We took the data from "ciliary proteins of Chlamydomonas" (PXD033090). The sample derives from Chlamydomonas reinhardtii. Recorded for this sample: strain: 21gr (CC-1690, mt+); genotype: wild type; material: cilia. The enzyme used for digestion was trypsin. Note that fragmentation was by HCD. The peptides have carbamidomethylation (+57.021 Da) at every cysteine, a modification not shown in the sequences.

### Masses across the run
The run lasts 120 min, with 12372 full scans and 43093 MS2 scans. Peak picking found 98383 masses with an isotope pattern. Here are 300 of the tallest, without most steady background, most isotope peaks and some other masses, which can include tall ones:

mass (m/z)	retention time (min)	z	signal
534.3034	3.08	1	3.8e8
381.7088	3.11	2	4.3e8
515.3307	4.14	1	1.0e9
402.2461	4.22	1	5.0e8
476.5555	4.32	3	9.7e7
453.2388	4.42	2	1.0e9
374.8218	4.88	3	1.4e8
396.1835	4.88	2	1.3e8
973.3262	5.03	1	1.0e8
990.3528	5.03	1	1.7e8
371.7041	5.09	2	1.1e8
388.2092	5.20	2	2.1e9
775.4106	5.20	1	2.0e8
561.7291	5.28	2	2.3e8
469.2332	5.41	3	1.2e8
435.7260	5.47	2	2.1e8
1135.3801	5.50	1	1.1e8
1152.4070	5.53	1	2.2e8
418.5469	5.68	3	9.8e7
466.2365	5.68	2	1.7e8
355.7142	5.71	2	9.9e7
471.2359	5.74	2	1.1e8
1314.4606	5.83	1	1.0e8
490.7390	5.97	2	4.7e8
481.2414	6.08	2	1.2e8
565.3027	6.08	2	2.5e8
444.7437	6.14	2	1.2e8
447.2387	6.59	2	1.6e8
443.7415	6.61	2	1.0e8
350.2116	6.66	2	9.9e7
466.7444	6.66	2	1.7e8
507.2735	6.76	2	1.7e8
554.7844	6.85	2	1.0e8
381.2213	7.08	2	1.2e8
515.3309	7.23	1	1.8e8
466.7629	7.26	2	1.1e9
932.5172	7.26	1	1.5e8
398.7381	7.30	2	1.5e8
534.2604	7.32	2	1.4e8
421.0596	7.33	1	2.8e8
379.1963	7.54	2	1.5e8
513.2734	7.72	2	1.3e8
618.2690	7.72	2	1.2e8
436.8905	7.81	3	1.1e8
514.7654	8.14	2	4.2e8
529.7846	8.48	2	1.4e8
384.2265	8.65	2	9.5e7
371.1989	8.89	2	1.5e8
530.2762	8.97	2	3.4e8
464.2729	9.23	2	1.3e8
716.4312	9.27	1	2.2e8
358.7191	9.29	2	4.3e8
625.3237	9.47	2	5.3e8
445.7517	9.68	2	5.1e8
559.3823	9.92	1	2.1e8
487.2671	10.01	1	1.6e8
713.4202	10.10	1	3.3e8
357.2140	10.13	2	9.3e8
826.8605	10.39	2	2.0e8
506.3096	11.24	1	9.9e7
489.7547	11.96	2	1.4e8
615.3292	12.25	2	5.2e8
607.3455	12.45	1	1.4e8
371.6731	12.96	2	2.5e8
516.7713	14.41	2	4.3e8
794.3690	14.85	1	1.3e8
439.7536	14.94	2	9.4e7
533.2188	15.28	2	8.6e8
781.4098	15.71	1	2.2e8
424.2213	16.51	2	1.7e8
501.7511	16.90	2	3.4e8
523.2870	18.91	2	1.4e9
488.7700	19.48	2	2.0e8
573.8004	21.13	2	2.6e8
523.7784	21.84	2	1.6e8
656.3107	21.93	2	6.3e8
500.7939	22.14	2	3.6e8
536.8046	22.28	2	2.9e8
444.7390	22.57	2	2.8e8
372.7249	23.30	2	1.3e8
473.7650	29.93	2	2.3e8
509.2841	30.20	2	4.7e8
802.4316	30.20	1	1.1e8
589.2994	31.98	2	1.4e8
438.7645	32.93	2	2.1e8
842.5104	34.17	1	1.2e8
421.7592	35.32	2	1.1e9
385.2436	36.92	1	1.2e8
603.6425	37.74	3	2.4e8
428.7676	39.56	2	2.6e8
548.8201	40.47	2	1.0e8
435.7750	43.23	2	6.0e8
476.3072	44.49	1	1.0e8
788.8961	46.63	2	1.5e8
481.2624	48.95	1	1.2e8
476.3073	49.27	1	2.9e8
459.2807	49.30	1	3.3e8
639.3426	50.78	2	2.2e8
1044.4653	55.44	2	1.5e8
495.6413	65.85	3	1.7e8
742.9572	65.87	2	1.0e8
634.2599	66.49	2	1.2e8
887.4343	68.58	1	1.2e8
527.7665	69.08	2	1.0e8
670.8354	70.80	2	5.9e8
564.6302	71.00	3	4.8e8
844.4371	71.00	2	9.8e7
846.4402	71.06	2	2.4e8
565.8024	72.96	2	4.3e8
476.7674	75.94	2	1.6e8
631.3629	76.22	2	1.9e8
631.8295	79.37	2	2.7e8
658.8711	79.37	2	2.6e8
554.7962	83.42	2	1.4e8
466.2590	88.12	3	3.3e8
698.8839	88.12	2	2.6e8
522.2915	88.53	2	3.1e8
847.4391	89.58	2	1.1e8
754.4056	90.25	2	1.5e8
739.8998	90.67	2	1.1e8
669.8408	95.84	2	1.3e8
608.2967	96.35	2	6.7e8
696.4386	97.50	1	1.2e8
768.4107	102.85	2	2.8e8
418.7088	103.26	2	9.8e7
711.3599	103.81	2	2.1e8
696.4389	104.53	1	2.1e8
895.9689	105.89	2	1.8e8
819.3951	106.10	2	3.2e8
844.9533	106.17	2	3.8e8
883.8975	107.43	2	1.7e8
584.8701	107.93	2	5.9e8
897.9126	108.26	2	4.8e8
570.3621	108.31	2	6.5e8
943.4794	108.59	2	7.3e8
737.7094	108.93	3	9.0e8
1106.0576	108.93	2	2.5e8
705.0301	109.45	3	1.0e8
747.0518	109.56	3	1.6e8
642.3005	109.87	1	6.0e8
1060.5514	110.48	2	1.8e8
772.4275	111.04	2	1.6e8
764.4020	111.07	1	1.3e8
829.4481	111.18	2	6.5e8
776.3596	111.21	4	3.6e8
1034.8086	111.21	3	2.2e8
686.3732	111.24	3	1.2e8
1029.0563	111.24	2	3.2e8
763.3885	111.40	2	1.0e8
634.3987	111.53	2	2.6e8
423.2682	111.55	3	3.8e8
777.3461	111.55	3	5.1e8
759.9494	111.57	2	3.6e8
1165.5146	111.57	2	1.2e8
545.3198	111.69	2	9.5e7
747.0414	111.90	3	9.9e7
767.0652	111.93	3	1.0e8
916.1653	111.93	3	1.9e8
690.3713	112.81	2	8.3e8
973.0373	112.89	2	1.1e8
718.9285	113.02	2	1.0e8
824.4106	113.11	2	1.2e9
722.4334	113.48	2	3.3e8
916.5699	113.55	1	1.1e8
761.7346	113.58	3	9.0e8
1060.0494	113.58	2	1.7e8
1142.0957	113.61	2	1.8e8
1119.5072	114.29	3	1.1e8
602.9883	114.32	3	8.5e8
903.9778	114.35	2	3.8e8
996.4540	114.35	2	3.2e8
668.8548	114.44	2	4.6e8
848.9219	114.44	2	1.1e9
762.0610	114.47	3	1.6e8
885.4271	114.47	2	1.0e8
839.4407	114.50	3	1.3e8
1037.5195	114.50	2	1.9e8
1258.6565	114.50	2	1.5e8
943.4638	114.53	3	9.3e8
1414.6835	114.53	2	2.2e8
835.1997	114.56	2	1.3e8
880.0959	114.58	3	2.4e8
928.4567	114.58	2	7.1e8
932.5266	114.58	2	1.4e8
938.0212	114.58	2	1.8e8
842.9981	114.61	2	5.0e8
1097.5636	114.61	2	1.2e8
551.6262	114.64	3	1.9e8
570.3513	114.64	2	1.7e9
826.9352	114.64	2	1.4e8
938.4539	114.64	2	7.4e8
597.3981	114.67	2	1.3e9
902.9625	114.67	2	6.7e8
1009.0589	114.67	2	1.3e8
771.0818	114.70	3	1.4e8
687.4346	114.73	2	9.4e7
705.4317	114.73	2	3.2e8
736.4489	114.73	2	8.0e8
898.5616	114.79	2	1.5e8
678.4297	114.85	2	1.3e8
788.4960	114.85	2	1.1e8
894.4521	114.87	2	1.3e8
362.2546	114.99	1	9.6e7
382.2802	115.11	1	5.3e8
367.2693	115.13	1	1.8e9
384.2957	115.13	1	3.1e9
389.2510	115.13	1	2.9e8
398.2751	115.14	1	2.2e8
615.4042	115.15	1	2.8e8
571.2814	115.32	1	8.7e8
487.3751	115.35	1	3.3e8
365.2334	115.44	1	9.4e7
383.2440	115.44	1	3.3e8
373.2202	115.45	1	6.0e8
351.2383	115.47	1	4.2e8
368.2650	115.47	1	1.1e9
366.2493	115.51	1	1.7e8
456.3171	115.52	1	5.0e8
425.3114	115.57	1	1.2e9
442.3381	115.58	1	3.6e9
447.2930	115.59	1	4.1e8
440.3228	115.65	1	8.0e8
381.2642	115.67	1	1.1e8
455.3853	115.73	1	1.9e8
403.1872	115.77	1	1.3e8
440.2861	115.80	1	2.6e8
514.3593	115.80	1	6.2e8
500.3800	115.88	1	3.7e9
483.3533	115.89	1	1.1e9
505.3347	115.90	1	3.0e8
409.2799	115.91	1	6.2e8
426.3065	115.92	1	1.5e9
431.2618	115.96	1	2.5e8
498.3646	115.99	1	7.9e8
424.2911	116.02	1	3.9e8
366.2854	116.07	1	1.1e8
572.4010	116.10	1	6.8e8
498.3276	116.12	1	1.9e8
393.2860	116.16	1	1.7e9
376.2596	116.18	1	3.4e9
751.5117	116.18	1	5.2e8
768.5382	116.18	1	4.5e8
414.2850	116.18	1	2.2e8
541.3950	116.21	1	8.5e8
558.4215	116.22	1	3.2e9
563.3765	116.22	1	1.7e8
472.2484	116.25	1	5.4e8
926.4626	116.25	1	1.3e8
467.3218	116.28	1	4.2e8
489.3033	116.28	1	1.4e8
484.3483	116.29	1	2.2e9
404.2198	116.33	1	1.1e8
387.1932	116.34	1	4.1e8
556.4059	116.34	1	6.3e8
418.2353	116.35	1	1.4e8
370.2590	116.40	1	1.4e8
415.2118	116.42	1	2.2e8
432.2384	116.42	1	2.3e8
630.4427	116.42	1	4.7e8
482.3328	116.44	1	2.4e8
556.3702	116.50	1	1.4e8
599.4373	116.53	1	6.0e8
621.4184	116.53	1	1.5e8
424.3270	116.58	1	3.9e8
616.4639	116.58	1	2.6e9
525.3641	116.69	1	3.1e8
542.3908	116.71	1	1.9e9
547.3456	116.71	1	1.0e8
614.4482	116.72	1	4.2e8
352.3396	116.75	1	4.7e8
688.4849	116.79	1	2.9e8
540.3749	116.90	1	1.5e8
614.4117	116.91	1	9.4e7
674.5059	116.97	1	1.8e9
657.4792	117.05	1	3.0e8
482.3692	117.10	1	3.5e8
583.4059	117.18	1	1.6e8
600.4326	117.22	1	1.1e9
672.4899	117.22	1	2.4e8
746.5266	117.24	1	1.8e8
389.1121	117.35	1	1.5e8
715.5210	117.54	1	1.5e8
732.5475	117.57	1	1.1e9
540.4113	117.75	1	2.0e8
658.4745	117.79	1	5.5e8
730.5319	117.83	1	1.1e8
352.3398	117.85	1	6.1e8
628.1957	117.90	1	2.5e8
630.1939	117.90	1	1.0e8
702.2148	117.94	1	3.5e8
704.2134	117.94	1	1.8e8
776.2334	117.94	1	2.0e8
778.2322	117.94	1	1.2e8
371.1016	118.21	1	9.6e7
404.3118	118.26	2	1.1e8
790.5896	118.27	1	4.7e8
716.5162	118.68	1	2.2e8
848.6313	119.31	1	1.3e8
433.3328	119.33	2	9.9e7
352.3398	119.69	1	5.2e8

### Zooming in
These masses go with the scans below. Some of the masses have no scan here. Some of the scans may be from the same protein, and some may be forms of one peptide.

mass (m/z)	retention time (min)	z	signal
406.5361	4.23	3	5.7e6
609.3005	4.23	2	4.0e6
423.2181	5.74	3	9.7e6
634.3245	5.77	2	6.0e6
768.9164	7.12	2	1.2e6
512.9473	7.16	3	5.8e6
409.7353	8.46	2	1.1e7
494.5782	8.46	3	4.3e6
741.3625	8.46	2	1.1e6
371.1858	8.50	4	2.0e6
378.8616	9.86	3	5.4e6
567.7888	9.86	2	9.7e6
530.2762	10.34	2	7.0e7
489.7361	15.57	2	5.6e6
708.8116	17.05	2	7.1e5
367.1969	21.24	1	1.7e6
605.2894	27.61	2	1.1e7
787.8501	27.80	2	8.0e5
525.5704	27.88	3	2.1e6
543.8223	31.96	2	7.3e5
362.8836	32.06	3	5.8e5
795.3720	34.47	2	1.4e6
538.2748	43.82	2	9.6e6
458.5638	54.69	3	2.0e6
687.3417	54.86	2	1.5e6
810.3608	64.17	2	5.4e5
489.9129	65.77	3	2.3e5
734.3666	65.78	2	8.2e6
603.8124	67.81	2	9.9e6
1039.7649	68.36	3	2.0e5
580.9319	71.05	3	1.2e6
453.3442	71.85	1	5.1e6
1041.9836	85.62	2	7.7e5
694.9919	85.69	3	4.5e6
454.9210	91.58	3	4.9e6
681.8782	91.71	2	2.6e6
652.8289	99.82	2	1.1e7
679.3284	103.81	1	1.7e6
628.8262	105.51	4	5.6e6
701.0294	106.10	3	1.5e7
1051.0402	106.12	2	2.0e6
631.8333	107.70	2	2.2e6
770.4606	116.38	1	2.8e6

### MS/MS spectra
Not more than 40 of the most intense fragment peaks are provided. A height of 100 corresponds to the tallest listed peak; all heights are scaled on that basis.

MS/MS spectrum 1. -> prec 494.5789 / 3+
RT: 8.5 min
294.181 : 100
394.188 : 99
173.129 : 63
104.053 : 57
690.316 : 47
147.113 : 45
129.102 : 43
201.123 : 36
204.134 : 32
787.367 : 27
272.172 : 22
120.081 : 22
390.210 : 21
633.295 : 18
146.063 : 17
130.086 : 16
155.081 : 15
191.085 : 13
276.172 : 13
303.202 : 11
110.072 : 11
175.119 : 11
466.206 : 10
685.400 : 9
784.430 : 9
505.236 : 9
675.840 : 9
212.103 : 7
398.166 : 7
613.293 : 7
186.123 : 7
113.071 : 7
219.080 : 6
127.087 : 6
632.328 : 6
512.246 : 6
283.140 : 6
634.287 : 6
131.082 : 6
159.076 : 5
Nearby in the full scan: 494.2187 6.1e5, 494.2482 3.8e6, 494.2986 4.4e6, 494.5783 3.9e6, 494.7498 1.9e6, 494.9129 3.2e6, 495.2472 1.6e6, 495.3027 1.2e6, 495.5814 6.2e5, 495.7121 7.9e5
Peptide candidates:
  MSGGDHLHSGTVVGK - strong
From: Ribulose bisphosphate carboxylase large chain (rbcL, P00877)
Assigned peaks:
104.053 imm M
147.113 y1
129.102 y1-H2O
204.134 y2
130.086 y1-NH3
191.085 a2
303.202 y3
110.072 imm H
784.430 y8
675.840 y14 2+
186.123 y2-H2O
219.080 b2
632.328 y13 2+

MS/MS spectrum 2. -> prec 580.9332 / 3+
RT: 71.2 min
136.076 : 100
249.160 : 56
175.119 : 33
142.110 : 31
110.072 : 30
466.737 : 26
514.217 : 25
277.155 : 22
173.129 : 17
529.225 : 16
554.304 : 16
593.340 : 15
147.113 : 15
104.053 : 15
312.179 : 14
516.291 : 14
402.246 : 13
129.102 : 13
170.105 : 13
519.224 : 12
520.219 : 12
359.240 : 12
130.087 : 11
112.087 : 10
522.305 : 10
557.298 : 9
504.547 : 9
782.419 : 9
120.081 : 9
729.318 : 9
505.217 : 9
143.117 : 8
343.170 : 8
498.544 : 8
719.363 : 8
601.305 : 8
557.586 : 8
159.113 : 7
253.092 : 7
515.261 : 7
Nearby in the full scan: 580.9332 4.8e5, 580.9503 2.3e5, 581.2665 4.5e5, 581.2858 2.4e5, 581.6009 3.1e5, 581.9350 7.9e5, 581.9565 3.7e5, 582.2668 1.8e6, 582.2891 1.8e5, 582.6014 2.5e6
Peptide candidates: unassigned

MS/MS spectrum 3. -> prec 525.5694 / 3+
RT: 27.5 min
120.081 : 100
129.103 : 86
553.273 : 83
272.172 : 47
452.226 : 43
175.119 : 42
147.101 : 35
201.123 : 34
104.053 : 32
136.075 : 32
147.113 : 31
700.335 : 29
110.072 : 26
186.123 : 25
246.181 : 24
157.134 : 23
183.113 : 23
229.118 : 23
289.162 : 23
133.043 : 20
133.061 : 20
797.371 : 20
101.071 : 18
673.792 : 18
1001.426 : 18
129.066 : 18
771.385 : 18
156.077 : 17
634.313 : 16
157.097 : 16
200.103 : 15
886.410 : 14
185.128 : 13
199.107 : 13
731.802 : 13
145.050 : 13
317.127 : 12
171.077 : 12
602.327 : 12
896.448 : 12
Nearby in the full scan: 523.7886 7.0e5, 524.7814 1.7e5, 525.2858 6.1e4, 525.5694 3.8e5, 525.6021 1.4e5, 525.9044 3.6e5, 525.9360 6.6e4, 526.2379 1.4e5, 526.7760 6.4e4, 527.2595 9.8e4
Peptide candidates:
  LDCGKDDAFTYNR - very strong
From: Uncharacterized protein (CHLRE_02g144450v5, A8J0T8)
Assigned peaks:
120.081 imm F
553.273 y4
452.226 y3
175.119 y1
201.123 a2
136.075 imm Y
700.335 y5
186.123 internal-GK
229.118 b2
289.162 y2
133.043 imm C(cam)
673.792 y11 2+
1001.426 y8
771.385 y6
886.410 y7

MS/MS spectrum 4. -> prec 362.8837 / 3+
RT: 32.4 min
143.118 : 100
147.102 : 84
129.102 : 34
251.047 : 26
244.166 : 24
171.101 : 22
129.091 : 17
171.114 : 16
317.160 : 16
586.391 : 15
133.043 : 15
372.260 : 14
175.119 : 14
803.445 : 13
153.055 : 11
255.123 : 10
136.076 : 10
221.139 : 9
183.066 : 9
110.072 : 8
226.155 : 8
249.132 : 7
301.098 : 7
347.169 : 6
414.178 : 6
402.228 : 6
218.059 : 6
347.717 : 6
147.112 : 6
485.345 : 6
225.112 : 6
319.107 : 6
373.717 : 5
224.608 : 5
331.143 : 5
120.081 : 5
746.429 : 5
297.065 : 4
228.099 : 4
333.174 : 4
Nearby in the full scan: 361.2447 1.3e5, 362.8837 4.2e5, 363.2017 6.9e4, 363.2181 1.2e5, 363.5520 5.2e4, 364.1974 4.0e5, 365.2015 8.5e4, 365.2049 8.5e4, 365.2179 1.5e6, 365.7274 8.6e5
Peptide candidates:
  GLLGCTIKPK - very strong
From: Ribulose bisphosphate carboxylase large chain (rbcL, P00877)
Assigned peaks:
143.118 a2
129.102 y1-H2O
244.166 y2
171.114 b2
586.391 y5
133.043 imm C(cam)
372.260 y3
803.445 y7
226.155 y2-H2O
301.098 internal-GCT-H2O
402.228 y7 2+
147.112 y1
485.345 y4
319.107 internal-GCT
373.717 y6 2+
331.143 internal-LGC
746.429 y6

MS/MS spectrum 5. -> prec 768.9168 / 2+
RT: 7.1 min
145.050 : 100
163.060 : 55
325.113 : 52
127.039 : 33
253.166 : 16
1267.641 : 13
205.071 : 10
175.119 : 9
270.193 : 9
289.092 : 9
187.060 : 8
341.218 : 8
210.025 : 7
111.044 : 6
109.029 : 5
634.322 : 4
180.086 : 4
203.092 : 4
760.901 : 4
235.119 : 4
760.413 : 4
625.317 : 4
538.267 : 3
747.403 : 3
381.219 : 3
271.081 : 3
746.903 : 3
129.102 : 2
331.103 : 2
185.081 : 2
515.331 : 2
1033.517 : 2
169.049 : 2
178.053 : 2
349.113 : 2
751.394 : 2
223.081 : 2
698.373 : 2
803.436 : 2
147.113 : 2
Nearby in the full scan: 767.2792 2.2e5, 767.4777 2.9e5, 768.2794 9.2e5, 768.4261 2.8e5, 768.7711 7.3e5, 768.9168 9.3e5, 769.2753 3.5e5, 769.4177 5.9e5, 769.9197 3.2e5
Peptide candidates:
  IRPHTETTNQALR - strong
From: Uncharacterized protein (CHLRE_02g144450v5, A8J0T8)
Assigned peaks:
253.166 b2-NH3
1267.641 y11
175.119 y1
270.193 b2
634.322 y11 2+
625.317 b11 2+
803.436 y7

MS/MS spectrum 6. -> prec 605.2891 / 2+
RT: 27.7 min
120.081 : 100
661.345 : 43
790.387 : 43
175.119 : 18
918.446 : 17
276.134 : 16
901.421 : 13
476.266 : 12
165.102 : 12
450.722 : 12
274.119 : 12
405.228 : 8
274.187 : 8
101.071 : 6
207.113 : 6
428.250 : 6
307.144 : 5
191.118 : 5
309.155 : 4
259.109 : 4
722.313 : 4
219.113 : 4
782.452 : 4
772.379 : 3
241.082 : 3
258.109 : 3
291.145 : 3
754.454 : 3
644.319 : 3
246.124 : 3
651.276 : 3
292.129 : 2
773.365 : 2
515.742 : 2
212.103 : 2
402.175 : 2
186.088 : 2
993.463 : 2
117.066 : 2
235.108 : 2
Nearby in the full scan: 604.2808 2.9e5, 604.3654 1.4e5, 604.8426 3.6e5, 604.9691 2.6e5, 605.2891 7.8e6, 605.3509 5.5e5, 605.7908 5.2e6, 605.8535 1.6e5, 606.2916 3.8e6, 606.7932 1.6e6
Peptide candidates:
  GSFQEGQAMVR - very strong
From: Uncharacterized protein (CHLRE_02g144450v5, A8J0T8)
Assigned peaks:
120.081 imm F
661.345 y6
790.387 y7
175.119 y1
918.446 y8
276.134 internal-FQ
901.421 y8-NH3
476.266 y4
450.722 y8-H2O 2+
274.119 b3-H2O
405.228 y3
274.187 y2
101.071 imm Q
207.113 internal-SF-CO
772.379 y7-H2O
258.109 internal-QE
644.319 y6-NH3
292.129 b3
773.365 y7-NH3
402.175 b4-H2O
186.088 internal-GQ
117.066 a2
235.108 internal-SF

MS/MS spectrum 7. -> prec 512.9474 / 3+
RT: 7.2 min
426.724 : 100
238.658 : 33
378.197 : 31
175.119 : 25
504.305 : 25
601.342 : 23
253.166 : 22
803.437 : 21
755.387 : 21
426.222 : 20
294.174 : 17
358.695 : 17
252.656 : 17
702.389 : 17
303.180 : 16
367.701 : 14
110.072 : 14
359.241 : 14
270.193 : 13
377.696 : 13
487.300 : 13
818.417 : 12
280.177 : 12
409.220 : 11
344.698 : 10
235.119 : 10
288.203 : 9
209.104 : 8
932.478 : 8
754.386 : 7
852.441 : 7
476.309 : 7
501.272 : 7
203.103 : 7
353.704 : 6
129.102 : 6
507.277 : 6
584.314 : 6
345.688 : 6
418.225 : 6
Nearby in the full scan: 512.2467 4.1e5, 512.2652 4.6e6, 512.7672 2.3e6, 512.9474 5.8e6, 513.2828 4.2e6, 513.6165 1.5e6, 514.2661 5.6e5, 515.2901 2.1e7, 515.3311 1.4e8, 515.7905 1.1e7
Same neutral mass as scan 5, in a different charge state and at about the same time. Shared peaks include that scan's b2, y1 and y7.
Peptide candidates:
  IRPHTETTNQALR - very strong
From: Uncharacterized protein (CHLRE_02g144450v5, A8J0T8)
Assigned peaks:
175.119 y1
504.305 b4
601.342 y5
253.166 b2-NH3
803.437 y7
294.174 b5-H2O 2+
358.695 b6-H2O 2+
252.656 b4 2+
702.389 y6
303.180 b5 2+
367.701 b6 2+
110.072 imm H
359.241 y3
270.193 b2
487.300 y4
818.417 b7-NH3
409.220 b7-H2O 2+
235.119 internal-PH
288.203 y2
932.478 y8
476.309 a4
203.103 internal-TT
584.314 y5-NH3
418.225 b7 2+

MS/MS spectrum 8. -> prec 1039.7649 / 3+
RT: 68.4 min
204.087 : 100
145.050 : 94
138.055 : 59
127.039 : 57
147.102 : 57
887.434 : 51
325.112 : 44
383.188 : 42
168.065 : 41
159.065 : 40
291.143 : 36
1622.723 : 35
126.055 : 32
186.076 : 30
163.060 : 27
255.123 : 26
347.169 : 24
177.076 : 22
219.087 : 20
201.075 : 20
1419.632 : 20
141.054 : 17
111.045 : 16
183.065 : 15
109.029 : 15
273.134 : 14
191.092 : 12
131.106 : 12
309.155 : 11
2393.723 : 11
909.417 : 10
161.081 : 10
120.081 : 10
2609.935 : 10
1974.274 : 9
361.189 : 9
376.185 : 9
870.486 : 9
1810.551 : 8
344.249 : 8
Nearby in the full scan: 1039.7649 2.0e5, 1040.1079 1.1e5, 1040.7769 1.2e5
Peptide candidates: no confident match

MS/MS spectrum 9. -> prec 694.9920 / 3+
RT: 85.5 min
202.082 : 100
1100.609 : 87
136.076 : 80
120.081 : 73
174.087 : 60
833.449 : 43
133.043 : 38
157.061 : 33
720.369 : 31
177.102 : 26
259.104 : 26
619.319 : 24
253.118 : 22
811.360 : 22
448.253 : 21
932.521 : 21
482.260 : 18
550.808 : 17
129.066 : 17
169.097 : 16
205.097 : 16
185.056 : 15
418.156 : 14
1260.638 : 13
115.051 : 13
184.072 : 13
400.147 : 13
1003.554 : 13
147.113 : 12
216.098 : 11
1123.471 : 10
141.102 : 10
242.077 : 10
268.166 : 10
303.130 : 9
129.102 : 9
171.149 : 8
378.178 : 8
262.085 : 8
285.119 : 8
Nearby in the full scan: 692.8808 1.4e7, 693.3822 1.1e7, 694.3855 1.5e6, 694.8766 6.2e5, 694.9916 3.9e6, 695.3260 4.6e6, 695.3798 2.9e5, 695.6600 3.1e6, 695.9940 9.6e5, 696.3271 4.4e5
Peptide candidates:
  NSGFDSNTCPAVLTHSTFK - very strong
From: Uncharacterized protein (CHLRE_02g144450v5, A8J0T8)
Assigned peaks:
202.082 b2
1100.609 y10
120.081 imm F
174.087 a2
833.449 y7
133.043 imm C(cam)
720.369 y6
177.102 internal-GF-CO
259.104 b3
619.319 y5
932.521 y8
482.260 y4
550.808 y10 2+
169.097 internal-PA
205.097 internal-GF
185.056 b2-NH3
418.156 internal-DSNT
1260.638 y11
184.072 b2-H2O
1003.554 y9
147.113 y1
216.098 internal-NT
141.102 internal-PA-CO
242.077 b3-NH3
268.166 internal-PAV
303.130 internal-SNT
129.102 y1-H2O
262.085 internal-TC
285.119 internal-SNT-H2O

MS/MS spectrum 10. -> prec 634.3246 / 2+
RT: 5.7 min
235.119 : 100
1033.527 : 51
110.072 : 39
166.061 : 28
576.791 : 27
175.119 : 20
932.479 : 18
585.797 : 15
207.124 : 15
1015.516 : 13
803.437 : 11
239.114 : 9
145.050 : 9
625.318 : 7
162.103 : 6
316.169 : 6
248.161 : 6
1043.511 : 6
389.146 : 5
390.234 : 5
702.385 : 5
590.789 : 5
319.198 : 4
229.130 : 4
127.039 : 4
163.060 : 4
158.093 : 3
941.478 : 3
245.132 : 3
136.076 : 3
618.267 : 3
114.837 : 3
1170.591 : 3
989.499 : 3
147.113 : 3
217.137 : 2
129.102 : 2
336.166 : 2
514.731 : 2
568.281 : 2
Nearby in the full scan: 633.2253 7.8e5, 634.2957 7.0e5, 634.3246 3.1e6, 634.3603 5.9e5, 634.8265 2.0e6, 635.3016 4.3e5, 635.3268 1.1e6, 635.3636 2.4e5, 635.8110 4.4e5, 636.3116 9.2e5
Against scan 7, the neutral mass is about 269.19 Da lighter. The peaks in common include scan 7's y1, y6, y7 and y8. Shifted by that mass: scan 7's b4 to 235.119 (b2 here).
Peptide candidates:
  PHTETTNQALR - very strong
From: Uncharacterized protein (CHLRE_02g144450v5, A8J0T8)
Assigned peaks:
235.119 b2
1033.527 y9
110.072 imm H
576.791 y10-H2O 2+
175.119 y1
932.479 y8
585.797 y10 2+
207.124 a2
1015.516 y9-H2O
803.437 y7
239.114 internal-HT
625.318 p-H2O 2+
702.385 y6
158.093 y1-NH3
1170.591 y10
336.166 b3

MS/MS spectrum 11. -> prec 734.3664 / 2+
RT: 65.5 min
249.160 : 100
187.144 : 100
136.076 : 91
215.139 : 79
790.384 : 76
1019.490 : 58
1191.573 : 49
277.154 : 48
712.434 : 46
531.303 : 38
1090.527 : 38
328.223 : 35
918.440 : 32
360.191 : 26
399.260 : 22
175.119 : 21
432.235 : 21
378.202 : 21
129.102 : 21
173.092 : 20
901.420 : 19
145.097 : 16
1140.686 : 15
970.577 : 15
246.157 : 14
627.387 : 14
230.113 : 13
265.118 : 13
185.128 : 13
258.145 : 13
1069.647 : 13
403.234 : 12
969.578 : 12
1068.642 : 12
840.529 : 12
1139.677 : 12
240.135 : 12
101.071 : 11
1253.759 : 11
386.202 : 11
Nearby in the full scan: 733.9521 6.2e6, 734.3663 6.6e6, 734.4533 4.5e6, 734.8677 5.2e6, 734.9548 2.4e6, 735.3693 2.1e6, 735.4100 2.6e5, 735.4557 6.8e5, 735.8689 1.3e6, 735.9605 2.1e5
Peptide candidates:
  LYTATQGSDVWAR - very strong
From: Uncharacterized protein (CHLRE_02g144450v5, A8J0T8)
Assigned peaks:
249.160 a2
136.076 imm Y
790.384 y7
1019.490 y9
1191.573 y11
277.154 b2
531.303 y4
1090.527 y10
918.440 y8
360.191 b3-H2O
175.119 y1
432.235 y3
378.202 b3
173.092 internal-TA
901.420 y8-NH3
145.097 internal-TA-CO
246.157 y2
230.113 internal-TQ
265.118 internal-YT
101.071 imm Q
Probably co-isolated: TILAVEKPLVQQK, 2+, precursor 733.95. Ions: b2 215.139, b3 328.223, b4 399.260, y6 712.434, y7 840.529, y8 969.578, y9 1068.642, y10 1139.677

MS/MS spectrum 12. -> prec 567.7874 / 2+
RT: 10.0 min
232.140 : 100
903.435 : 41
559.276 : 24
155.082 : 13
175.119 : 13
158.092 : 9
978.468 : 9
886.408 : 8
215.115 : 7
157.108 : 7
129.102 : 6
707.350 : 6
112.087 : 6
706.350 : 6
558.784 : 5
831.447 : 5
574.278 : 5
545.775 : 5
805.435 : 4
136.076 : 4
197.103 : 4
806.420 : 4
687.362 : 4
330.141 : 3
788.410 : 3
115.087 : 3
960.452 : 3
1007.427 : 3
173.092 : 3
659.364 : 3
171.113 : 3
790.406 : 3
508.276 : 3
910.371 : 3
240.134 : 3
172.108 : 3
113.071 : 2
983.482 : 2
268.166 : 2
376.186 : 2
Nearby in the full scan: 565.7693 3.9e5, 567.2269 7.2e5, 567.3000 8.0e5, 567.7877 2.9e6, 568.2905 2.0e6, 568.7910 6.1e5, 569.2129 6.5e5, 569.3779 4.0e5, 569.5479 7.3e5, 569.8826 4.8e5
Peptide candidates:
  RGMGATLTDGR - very strong
From: Uncharacterized protein (CHLRE_02g144450v5, A8J0T8)
Assigned peaks:
232.140 y2
903.435 b9
559.276 p-NH3 2+
155.082 internal-AT-H2O
175.119 y1
158.092 y1-NH3
978.468 y10
886.408 b9-NH3
215.115 y2-NH3
157.108 y1-H2O
112.087 imm R-NH3
558.784 p-H2O 2+
574.278 b6
197.103 b2-NH3
687.362 b7
330.141 y3-NH3
788.410 b8
960.452 b10
173.092 internal-AT
659.364 a7
790.406 y8

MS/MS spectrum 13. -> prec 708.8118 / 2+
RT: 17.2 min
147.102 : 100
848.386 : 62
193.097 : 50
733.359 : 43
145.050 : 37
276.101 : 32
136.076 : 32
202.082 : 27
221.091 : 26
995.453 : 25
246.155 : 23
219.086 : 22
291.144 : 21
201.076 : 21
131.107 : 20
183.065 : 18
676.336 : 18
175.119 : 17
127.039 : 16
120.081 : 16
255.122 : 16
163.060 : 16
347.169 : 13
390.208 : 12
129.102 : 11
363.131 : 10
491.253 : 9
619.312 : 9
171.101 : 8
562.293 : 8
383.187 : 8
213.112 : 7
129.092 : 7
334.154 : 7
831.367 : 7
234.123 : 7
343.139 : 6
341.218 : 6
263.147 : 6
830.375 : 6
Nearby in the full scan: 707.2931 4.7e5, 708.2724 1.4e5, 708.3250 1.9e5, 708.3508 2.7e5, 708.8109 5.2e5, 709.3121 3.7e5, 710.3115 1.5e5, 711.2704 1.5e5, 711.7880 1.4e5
Peptide candidates:
  GYSNFN[+0.9840]GGGATGGTR - very strong
From: Uncharacterized protein (CHLRE_02g092650v5, A8I9E5)
Assigned peaks:
848.386 y10
193.097 a2
733.359 y9
136.076 imm Y
202.082 internal-SN
221.091 b2
995.453 y11
676.336 y8
175.119 y1
120.081 imm F
390.208 y4
491.253 y5
619.312 y7
562.293 y6
830.375 y10-H2O

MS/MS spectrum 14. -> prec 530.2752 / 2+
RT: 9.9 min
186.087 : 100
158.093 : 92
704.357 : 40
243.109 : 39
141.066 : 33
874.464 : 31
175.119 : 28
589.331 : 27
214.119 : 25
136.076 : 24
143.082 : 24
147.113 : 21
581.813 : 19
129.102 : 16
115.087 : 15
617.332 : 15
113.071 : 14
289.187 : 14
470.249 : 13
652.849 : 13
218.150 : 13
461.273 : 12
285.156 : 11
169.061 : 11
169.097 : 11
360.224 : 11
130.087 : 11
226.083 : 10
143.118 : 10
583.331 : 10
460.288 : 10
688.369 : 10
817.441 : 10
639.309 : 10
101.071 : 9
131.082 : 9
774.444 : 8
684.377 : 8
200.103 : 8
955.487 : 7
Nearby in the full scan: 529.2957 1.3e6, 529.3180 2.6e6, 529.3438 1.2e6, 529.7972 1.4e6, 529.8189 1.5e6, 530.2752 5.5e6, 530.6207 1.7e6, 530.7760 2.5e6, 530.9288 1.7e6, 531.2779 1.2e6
Peptide candidates: unassigned

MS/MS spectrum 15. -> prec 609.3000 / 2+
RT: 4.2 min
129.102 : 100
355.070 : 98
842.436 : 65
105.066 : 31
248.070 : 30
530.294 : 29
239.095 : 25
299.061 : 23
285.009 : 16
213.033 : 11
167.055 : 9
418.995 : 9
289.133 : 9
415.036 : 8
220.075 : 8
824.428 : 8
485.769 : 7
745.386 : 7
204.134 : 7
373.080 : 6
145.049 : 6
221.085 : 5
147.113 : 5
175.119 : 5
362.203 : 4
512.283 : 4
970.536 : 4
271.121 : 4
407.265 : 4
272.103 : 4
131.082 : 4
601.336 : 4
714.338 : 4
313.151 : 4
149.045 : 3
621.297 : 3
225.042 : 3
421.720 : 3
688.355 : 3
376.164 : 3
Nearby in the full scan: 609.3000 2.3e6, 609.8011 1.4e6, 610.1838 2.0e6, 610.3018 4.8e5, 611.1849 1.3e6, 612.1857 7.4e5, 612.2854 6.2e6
Peptide candidates:
  SCKPGSAPAGTGK - very strong
From: C-type lectin domain-containing protein (CHLRE_16g658800v5, A0A2K3CTD2)
Assigned peaks:
129.102 y1-H2O
842.436 y10
248.070 b2
530.294 y6
220.075 a2
824.428 y10-H2O
485.769 y11 2+
745.386 y9
204.134 y2
147.113 y1
362.203 y4
512.283 y6-H2O
970.536 y11
601.336 y7
313.151 internal-PGSA
421.720 y10 2+
688.355 y8
376.164 b3

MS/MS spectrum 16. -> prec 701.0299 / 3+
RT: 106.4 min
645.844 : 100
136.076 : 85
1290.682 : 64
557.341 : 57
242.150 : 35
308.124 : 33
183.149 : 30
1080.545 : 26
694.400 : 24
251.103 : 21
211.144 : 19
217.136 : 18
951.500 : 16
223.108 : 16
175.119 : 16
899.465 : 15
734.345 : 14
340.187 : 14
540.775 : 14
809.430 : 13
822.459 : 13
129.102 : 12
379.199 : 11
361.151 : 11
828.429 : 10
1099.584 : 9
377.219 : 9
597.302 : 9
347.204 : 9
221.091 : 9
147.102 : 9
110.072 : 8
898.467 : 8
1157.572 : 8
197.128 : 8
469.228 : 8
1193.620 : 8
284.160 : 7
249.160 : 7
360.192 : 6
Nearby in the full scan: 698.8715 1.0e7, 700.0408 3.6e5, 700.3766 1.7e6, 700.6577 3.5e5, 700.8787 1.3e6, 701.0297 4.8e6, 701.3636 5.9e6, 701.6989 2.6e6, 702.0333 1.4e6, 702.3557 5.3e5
Peptide candidates:
  AGLYSYGVPIEEQHPITAR - very strong
From: Uncharacterized protein (CHLRE_02g144450v5, A8J0T8)
Assigned peaks:
645.844 y11 2+
136.076 imm Y
1290.682 y11
557.341 y5
242.150 b3
308.124 internal-SYG
183.149 internal-PI-CO
1080.545 y9
694.400 y6
251.103 internal-YS
211.144 internal-PI
951.500 y8
223.108 internal-YS-CO
175.119 y1
734.345 internal-PIEEQH
340.187 internal-PIE
540.775 y9 2+
822.459 y7
347.204 y3
221.091 internal-YG
110.072 imm H
197.128 internal-VP
469.228 internal-PIEE
1193.620 y10

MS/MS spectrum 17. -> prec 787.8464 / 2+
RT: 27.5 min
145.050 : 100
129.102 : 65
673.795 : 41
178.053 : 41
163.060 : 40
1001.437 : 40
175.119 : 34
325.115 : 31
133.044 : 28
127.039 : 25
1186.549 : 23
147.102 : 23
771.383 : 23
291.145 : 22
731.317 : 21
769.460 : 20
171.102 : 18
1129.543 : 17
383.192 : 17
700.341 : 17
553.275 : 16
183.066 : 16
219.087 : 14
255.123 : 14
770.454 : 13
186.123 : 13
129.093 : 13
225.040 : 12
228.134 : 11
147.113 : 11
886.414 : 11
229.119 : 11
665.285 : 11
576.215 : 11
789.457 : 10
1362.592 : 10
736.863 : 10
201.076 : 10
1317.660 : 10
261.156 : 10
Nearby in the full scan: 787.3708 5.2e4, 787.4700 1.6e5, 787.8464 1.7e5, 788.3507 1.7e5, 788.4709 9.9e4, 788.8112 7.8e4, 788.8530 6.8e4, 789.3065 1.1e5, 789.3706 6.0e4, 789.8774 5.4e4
Same neutral mass as scan 3, at another charge and at about the same time. The peaks in common include that scan's b2, y1, y4, y5, y6, y7, y8 and y11 2+.
Peptide candidates:
  LDCGKDDAFTYNR - strong
From: Uncharacterized protein (CHLRE_02g144450v5, A8J0T8)
Assigned peaks:
673.795 y11 2+
1001.437 y8
175.119 y1
133.044 imm C(cam)
1186.549 y10
771.383 y6
731.317 y12 2+
1129.543 y9
700.341 y5
553.275 y4
886.414 y7
229.119 b2
665.285 y11-NH3 2+

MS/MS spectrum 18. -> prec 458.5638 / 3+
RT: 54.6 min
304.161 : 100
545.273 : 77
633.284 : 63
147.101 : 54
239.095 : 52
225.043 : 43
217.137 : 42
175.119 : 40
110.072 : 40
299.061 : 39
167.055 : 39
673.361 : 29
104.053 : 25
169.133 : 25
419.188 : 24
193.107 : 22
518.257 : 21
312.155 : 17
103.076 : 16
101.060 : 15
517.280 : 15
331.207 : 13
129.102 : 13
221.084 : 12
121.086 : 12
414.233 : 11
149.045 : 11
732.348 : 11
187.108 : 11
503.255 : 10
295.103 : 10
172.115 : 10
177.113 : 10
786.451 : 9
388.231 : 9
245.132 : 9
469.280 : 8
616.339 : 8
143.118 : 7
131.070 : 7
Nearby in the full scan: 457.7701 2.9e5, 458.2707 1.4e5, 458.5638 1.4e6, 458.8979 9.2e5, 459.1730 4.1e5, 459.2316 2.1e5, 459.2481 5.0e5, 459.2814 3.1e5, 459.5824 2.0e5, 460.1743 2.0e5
Peptide candidates:
  KLDGMPVDVDER - very strong
From: Dynein axonemal light chain 1 (LC1, Q9XHH2)
Assigned peaks:
304.161 y2
545.273 b5
633.284 y5
175.119 y1
104.053 imm M
419.188 y3
518.257 y4
312.155 internal-PVD
517.280 a5
414.233 b4
732.348 y6

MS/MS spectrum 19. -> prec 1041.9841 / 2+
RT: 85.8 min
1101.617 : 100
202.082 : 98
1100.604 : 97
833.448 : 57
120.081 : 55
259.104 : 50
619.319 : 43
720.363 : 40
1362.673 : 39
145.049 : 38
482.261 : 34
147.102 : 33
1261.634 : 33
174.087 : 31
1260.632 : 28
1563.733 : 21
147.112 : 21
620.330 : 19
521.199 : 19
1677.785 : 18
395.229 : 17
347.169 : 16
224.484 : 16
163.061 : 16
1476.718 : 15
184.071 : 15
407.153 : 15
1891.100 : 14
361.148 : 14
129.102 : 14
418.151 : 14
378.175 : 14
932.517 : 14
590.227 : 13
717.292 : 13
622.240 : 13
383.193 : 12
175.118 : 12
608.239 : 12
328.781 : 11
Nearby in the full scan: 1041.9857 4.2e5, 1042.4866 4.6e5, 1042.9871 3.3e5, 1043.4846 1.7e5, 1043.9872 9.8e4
The same neutral mass as scan 9, in a different charge state and at about the same time. Shared peaks include scan 9's y1, y4, y5, y6, y7, y8, y10 and y11.
Peptide candidates:
  NSGFDSNTCPAVLTHSTFK - very strong
From: Uncharacterized protein (CHLRE_02g144450v5, A8J0T8)
Assigned peaks:
1101.617 y10 iso1
202.082 b2
1100.604 y10
833.448 y7
120.081 imm F
259.104 b3
619.319 y5
720.363 y6
482.261 y4
1261.634 y11 iso1
174.087 a2
1260.632 y11
147.112 y1
521.199 b5
1677.785 y15
395.229 y3
184.071 b2-H2O
407.153 internal-SGFD
129.102 y1-H2O
932.517 y8
590.227 b6-H2O
608.239 b6

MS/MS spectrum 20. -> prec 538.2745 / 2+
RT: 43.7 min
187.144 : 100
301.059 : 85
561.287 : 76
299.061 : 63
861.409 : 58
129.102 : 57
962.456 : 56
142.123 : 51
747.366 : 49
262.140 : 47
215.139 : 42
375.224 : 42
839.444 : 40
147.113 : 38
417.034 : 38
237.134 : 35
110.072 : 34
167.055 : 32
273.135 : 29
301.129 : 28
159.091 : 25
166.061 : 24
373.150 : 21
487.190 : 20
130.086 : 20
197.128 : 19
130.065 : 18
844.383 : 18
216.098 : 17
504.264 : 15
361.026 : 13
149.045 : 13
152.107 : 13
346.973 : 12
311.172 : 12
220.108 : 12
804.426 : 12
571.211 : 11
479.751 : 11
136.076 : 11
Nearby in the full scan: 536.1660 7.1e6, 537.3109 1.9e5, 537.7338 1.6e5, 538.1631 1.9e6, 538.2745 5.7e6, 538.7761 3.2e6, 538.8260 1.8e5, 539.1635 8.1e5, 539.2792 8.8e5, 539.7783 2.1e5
Peptide candidates:
  ITNWGEIDK - very strong
From: Dynein axonemal light chain 1 (LC1, Q9XHH2)
Assigned peaks:
187.144 a2
561.287 y5
861.409 y7
129.102 y1-H2O
962.456 y8
747.366 y6
262.140 y2
215.139 b2
375.224 y3
147.113 y1
273.135 internal-NW-CO
301.129 internal-NW
159.091 imm W
373.150 internal-WGE
487.190 internal-NWGE
130.086 y1-NH3
197.128 b2-H2O
844.383 y7-NH3
216.098 internal-TN
504.264 y4
311.172 b3-H2O

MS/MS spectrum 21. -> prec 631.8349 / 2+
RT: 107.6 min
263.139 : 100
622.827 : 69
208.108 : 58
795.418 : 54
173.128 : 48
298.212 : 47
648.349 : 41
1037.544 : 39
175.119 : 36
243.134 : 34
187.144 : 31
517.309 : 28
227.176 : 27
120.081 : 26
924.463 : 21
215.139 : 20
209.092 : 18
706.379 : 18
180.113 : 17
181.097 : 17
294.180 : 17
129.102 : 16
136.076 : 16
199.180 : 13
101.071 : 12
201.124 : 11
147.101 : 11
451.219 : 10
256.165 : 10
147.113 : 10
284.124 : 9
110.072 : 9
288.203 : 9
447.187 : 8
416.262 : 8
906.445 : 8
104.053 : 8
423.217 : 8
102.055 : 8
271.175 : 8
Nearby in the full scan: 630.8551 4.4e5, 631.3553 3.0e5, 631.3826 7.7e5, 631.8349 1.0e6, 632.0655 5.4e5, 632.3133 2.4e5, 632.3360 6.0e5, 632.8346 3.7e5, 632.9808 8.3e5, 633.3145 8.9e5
Peptide candidates:
  QPLEFMTQIR - very strong
From: Uncharacterized protein (CHLRE_02g144450v5, A8J0T8)
Assigned peaks:
622.827 p-H2O 2+
208.108 b2-H2O
795.418 y6
648.349 y5
1037.544 y8
175.119 y1
243.134 internal-LE
517.309 y4
120.081 imm F
924.463 y7
215.139 internal-LE-CO
209.092 b2-NH3
101.071 a1
451.219 b4-NH3
288.203 y2
416.262 y3
906.445 y7-H2O
104.053 imm M
102.055 imm E
271.175 y2-NH3

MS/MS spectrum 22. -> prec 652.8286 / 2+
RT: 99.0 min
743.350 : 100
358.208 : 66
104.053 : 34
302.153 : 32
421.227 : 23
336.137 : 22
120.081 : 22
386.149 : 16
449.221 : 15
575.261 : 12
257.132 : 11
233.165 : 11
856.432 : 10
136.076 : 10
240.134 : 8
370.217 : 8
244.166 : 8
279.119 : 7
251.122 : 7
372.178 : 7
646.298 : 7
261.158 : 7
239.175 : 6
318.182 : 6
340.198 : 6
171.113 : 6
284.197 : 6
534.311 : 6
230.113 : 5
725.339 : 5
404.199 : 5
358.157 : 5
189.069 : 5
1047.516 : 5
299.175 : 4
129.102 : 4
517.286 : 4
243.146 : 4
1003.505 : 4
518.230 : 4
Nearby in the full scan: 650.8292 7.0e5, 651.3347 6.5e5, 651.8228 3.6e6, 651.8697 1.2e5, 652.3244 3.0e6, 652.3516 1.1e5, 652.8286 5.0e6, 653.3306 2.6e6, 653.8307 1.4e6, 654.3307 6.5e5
Peptide candidates:
  LGMFIPAGCPGGK - very strong
From: Uncharacterized protein (CHLRE_02g144450v5, A8J0T8)
Assigned peaks:
743.350 y8
358.208 y4
104.053 imm M
302.153 b3
421.227 a4
336.137 internal-GMF
120.081 imm F
386.149 internal-PAGC
449.221 b4
575.261 y6
856.432 y9
372.178 y8 2+
646.298 y7
261.158 y3
340.198 y4-H2O
171.113 b2
189.069 internal-GM
129.102 y1-H2O
243.146 y3-H2O
1003.505 y10

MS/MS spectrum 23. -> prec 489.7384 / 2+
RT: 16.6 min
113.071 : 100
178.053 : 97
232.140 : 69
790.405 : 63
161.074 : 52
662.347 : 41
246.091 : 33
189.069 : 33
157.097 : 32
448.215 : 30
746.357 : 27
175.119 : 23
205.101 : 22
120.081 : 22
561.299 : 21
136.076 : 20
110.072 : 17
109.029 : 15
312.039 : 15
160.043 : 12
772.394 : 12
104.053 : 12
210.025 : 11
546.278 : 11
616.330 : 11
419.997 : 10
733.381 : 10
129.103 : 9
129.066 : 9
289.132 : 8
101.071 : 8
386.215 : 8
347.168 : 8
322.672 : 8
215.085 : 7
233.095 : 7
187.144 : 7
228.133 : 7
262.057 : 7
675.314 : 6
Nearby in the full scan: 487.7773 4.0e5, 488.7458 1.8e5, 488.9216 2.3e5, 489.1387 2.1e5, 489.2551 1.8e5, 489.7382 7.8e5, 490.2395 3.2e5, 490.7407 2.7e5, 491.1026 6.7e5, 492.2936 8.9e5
Relative to scan 12, this peptide measures about 156.10 Da lighter. Shared peaks include that scan's y1, y2 and y8.
Peptide candidates:
  GMGATLTDGR - very strong
From: Uncharacterized protein (CHLRE_02g144450v5, A8J0T8)
Assigned peaks:
232.140 y2
790.405 y8
161.074 a2
662.347 y6
246.091 b3
189.069 b2
448.215 y4
175.119 y1
561.299 y5
772.394 y8-H2O
104.053 imm M
733.381 y7
129.066 internal-GA
101.071 internal-GA-CO
347.168 y3
322.672 y6-H2O 2+

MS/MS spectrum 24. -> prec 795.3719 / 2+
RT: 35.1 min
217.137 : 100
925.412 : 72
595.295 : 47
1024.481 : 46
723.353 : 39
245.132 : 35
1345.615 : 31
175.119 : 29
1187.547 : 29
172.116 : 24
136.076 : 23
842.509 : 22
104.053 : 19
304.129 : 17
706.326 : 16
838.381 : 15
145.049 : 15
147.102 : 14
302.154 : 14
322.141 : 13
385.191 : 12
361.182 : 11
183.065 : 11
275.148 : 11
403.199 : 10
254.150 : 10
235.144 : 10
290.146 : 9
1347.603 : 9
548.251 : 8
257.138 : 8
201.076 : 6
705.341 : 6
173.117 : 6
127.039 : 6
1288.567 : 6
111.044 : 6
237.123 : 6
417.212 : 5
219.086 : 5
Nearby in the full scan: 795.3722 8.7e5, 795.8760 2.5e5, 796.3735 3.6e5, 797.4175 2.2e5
Peptide candidates:
  MLGTYVSDQPHADR - very strong
From: Uncharacterized protein (CHLRE_02g144450v5, A8J0T8)
Assigned peaks:
217.137 a2
925.412 y8
595.295 y5
1024.481 y9
723.353 y6
245.132 b2
1345.615 y12
175.119 y1
1187.547 y10
136.076 imm Y
104.053 imm M
304.129 internal-GTY-H2O
706.326 y6-NH3
838.381 y7
302.154 b3
322.141 internal-GTY
385.191 b4-H2O
361.182 y3
403.199 b4
290.146 y2
548.251 b5-H2O
705.341 y6-H2O

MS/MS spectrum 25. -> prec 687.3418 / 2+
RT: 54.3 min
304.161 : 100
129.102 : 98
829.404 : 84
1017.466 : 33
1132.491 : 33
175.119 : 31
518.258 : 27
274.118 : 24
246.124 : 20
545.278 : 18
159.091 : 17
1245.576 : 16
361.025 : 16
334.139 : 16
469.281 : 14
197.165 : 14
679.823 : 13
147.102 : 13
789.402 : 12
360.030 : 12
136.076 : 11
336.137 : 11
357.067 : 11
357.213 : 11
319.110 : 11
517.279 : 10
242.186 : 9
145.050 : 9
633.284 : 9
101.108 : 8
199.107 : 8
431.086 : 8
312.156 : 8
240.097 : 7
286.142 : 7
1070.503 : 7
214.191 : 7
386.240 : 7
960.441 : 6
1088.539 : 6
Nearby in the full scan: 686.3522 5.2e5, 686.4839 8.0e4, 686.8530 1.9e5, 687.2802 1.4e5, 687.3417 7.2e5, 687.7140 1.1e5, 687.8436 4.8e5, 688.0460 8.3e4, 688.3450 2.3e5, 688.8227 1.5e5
Same neutral mass as scan 18, in a different charge state and at about the same time. The peaks in common include scan 18's b5, y1, y2, y4 and y5.
Peptide candidates:
  KLDGMPVDVDER - very strong
From: Dynein axonemal light chain 1 (LC1, Q9XHH2)
Assigned peaks:
304.161 y2
829.404 y7
1017.466 y9
1132.491 y10
175.119 y1
518.258 y4
545.278 b5
1245.576 y11
357.213 b3
517.279 a5
242.186 b2
633.284 y5
101.108 a1
312.156 internal-PVD
286.142 internal-LDG
214.191 a2
960.441 y8

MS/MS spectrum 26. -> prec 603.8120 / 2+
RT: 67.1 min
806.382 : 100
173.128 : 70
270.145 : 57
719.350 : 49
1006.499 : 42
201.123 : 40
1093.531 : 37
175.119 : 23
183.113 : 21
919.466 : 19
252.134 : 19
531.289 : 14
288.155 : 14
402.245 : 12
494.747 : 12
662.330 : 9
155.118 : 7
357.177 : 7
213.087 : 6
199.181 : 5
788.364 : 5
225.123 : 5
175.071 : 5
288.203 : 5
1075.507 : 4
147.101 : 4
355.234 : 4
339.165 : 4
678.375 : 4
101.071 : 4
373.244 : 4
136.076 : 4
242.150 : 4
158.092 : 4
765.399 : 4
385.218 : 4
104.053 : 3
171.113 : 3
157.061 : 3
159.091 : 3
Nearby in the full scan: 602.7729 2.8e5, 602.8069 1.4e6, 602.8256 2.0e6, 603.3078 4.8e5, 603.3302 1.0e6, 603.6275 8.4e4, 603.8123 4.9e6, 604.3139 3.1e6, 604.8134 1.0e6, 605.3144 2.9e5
Peptide candidates:
  ISSLSGMENLR - very strong
From: Dynein axonemal light chain 1 (LC1, Q9XHH2)
Assigned peaks:
806.382 y7
173.128 a2
270.145 b3-H2O
719.350 y6
1006.499 y9
201.123 b2
1093.531 y10
175.119 y1
183.113 b2-H2O
919.466 y8
531.289 y4
288.155 b3
402.245 y3
494.747 y9-H2O 2+
662.330 y5
357.177 internal-ENL
175.071 internal-SS
288.203 y2
339.165 internal-ENL-H2O
158.092 y1-NH3
385.218 y3-NH3
104.053 imm M
157.061 internal-SS-H2O

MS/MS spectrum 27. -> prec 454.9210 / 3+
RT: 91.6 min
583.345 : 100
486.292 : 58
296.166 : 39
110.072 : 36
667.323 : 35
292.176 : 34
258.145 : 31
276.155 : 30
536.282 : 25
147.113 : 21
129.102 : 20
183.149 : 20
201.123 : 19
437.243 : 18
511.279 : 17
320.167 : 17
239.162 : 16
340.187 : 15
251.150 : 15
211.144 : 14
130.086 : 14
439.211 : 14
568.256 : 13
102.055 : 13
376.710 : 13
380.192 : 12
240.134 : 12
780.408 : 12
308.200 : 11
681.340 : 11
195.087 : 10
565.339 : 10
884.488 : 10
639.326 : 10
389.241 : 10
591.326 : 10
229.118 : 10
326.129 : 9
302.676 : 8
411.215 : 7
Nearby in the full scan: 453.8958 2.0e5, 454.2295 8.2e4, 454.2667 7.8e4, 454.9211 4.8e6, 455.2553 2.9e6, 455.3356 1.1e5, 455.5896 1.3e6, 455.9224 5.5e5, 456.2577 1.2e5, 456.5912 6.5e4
Peptide candidates:
  VELHGMIPPIEK - very strong
From: Dynein axonemal light chain 1 (LC1, Q9XHH2)
Assigned peaks:
583.345 y5
486.292 y4
110.072 imm H
667.323 b6
292.176 y5 2+
258.145 y2-H2O
276.155 y2
536.282 b5
147.113 y1
129.102 y1-H2O
183.149 internal-IP-CO
201.123 a2
437.243 internal-PPIE
511.279 y9 2+
340.187 internal-PIE
251.150 internal-LH
211.144 internal-IP
130.086 y1-NH3
439.211 internal-LHGM
102.055 imm E
380.192 internal-ELH
240.134 b4 2+
780.408 b7
195.087 internal-HG
565.339 y5-H2O
884.488 y8
639.326 a6
389.241 y3
229.118 b2
326.129 internal-HGM

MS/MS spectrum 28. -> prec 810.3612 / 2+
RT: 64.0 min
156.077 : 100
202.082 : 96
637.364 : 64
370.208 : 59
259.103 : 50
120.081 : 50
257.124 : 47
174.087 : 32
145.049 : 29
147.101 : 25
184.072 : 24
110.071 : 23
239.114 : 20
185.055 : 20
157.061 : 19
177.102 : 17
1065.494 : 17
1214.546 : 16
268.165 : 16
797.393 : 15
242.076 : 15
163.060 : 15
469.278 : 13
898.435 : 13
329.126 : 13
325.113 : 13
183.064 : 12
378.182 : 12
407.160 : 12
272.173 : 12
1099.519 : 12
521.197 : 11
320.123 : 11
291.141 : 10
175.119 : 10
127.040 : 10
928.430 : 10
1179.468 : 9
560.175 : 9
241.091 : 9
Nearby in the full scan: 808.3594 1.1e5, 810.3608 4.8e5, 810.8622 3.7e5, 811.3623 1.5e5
Relative to scan 19, the neutral mass is about 463.25 Da lighter. Recurring here: scan 19's b2, b3 and b5. Shifted by that mass: that scan's y5 to 156.077 (y1 here), y6 to 257.124 (y2 here), y7 to 370.208 (y3 here), y8 to 469.278 (y4 here), y10 to 637.364 (y6 here).
Peptide candidates:
  NSGFDSNTCPAVLTH - very strong
From: Uncharacterized protein (CHLRE_02g144450v5, A8J0T8)
Assigned peaks:
156.077 y1
202.082 b2
637.364 y6
370.208 y3
259.103 b3
120.081 imm F
257.124 y2
174.087 a2
184.072 b2-H2O
110.071 imm H
239.114 y2-H2O
185.055 b2-NH3
1214.546 y11
268.165 internal-PAV
797.393 y7
242.076 b3-NH3
469.278 y4
329.126 internal-CPA
1099.519 y10
521.197 b5
320.123 internal-GFD
241.091 b3-H2O

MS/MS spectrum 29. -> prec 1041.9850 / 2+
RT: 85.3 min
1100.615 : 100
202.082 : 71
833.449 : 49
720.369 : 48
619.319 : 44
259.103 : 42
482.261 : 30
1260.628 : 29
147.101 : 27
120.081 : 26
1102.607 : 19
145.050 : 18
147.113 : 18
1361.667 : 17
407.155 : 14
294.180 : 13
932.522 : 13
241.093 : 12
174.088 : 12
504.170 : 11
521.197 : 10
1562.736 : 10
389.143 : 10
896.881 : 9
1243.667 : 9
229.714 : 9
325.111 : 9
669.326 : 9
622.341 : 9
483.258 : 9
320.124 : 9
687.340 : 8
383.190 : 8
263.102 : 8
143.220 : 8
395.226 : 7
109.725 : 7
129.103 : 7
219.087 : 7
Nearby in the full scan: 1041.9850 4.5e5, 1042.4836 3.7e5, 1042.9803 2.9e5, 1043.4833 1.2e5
Same neutral mass as scan 9, in a different charge state and at about the same time. Shared peaks include that scan's y1, y4, y5, y6, y7, y8, y10 and y11.
Peptide candidates:
  NSGFDSNTCPAVLTHSTFK - very strong
From: Uncharacterized protein (CHLRE_02g144450v5, A8J0T8)
Assigned peaks:
1100.615 y10
202.082 b2
833.449 y7
720.369 y6
619.319 y5
259.103 b3
482.261 y4
1260.628 y11
120.081 imm F
147.113 y1
1361.667 y12
407.155 internal-SGFD
294.180 y2
932.522 y8
241.093 b3-H2O
174.088 a2
504.170 b5-NH3
521.197 b5
1562.736 y14
389.143 b4-NH3
320.124 internal-GFD
263.102 internal-FD
395.226 y3
129.103 y1-H2O

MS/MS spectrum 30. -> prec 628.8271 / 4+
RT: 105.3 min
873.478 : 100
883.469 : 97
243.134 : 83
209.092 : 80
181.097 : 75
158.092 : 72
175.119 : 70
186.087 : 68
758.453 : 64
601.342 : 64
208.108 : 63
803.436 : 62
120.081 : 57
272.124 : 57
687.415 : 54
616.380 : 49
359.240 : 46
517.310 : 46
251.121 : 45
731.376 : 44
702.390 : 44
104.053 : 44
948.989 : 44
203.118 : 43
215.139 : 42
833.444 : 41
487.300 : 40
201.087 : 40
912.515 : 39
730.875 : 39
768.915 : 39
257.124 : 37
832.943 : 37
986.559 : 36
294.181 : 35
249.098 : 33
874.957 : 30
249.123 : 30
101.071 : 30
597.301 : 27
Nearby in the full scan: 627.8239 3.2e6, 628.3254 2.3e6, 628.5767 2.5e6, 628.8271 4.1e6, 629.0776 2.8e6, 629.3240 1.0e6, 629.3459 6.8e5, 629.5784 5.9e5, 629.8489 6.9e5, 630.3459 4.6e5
Peptide candidates:
  QPLEFMTQIRPHTETTNQALR selected as M+1 - very strong
From: Uncharacterized protein (CHLRE_02g144450v5, A8J0T8)
Assigned peaks:
883.469 y15 2+
243.134 internal-LE
209.092 b2-NH3
158.092 y1-NH3
175.119 y1
601.342 y5
208.108 b2-H2O
803.436 y7
120.081 imm F
359.240 y3
731.376 b12-H2O 2+ iso1
702.390 y6
104.053 imm M
948.989 y16 2+
215.139 internal-LE-CO
833.444 y14 2+ iso1
487.300 y4
730.875 b12-H2O 2+
768.915 y13 2+
832.943 y14 2+
874.957 y15-NH3 2+
101.071 a1
597.301 b5-H2O

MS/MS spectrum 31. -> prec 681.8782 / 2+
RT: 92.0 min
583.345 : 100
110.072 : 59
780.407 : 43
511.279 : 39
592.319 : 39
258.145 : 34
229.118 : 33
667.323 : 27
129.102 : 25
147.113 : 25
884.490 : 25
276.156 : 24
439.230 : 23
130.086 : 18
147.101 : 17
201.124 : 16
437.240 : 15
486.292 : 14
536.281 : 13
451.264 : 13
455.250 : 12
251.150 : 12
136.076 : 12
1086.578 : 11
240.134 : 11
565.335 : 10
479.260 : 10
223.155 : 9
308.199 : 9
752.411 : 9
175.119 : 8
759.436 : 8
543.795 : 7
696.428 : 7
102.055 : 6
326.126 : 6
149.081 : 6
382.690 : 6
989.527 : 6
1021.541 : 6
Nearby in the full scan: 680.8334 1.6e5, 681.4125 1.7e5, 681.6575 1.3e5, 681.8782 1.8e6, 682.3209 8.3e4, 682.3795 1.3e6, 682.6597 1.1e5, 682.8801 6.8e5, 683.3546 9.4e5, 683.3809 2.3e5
Same neutral mass as scan 27, at another charge and at about the same time. Shared peaks include that scan's b6, b7, y1, y2, y4, y5, y8 and y9 2+.
Peptide candidates:
  VELHGMIPPIEK - very strong
From: Dynein axonemal light chain 1 (LC1, Q9XHH2)
Assigned peaks:
583.345 y5
110.072 imm H
780.407 b7
511.279 y9 2+
258.145 y2-H2O
229.118 b2
667.323 b6
129.102 y1-H2O
147.113 y1
884.490 y8
276.156 y2
439.230 b8 2+
130.086 y1-NH3
201.124 a2
437.240 internal-PPIE
486.292 y4
536.281 b5
451.264 a4
251.150 internal-LH
565.335 y5-H2O
479.260 b4
223.155 internal-LH-CO
308.199 internal-IPP
752.411 a7
696.428 y6
102.055 imm E
326.126 internal-HGM
1021.541 y9

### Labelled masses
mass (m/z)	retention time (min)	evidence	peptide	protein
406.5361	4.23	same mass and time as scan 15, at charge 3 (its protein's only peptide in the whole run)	SCKPGSAPAGTGK	C-type lectin domain-containing protein (A0A2K3CTD2) (rests on one peptide)
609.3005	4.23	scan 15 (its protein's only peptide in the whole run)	SCKPGSAPAGTGK	C-type lectin domain-containing protein (A0A2K3CTD2) (rests on one peptide)
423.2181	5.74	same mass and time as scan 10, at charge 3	PHTETTNQALR	Uncharacterized protein (A8J0T8)
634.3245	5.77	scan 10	PHTETTNQALR	Uncharacterized protein (A8J0T8)
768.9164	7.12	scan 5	IRPHTETTNQALR	Uncharacterized protein (A8J0T8)
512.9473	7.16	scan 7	IRPHTETTNQALR	Uncharacterized protein (A8J0T8)
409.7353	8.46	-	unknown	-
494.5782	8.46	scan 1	MSGGDHLHSGTVVGK	rbcL
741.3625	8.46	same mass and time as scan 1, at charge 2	MSGGDHLHSGTVVGK	rbcL
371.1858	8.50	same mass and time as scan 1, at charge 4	MSGGDHLHSGTVVGK	rbcL
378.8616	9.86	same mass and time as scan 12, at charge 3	RGMGATLTDGR	Uncharacterized protein (A8J0T8)
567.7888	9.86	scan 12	RGMGATLTDGR	Uncharacterized protein (A8J0T8)
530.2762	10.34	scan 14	unknown	-
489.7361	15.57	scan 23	GMGATLTDGR	Uncharacterized protein (A8J0T8)
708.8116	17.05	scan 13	GYSNFN[+0.9840]GGGATGGTR	Uncharacterized protein (A8I9E5)
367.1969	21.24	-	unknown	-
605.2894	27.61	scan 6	GSFQEGQAMVR	Uncharacterized protein (A8J0T8)
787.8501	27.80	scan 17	LDCGKDDAFTYNR	Uncharacterized protein (A8J0T8)
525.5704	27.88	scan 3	LDCGKDDAFTYNR	Uncharacterized protein (A8J0T8)
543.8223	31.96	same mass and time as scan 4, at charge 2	GLLGCTIKPK	rbcL
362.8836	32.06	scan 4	GLLGCTIKPK	rbcL
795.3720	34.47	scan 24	MLGTYVSDQPHADR	Uncharacterized protein (A8J0T8)
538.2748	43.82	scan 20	ITNWGEIDK	LC1
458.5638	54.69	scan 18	KLDGMPVDVDER	LC1
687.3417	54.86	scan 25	KLDGMPVDVDER	LC1
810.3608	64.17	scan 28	NSGFDSNTCPAVLTH	Uncharacterized protein (A8J0T8)
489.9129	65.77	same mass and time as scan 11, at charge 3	LYTATQGSDVWAR	Uncharacterized protein (A8J0T8)
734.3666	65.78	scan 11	LYTATQGSDVWAR	Uncharacterized protein (A8J0T8)
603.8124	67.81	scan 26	ISSLSGMENLR	LC1
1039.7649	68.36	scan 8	unknown	-
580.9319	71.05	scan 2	unknown	-
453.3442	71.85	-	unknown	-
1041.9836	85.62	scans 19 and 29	NSGFDSNTCPAVLTHSTFK	Uncharacterized protein (A8J0T8)
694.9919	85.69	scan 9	NSGFDSNTCPAVLTHSTFK	Uncharacterized protein (A8J0T8)
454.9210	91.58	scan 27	VELHGMIPPIEK	LC1
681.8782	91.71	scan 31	VELHGMIPPIEK	LC1
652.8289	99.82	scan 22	LGMFIPAGCPGGK	Uncharacterized protein (A8J0T8)
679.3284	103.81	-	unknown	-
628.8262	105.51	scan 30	QPLEFMTQIRPHTETTNQALR selected as M+1	Uncharacterized protein (A8J0T8)
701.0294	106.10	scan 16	AGLYSYGVPIEEQHPITAR	Uncharacterized protein (A8J0T8)
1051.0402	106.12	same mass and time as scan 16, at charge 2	AGLYSYGVPIEEQHPITAR	Uncharacterized protein (A8J0T8)
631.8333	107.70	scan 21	QPLEFMTQIR	Uncharacterized protein (A8J0T8)
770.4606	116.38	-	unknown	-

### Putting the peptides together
- Scans 1 and 4: 2 peptides of Ribulose bisphosphate carboxylase large chain (rbcL, P00877). These scans cover residues 168-177 and 320-334 of its 475 residues.
- Scans 3, 5, 6, 7, 9, 10, 11, 12, 16, 17, 19, 21, 22, 23, 24, 28, 29 and 30: 14 peptides of Uncharacterized protein (CHLRE_02g144450v5, A8J0T8). These scans cover residues 16-41, 57-67, 72-109, 115-162 and 183-193 of its 196 residues.
- Scans 18, 20, 25, 26, 27 and 31: 4 peptides of Dynein axonemal light chain 1 (LC1, Q9XHH2). These scans cover residues 28-39, 63-73, 127-135 and 178-189 of its 198 residues.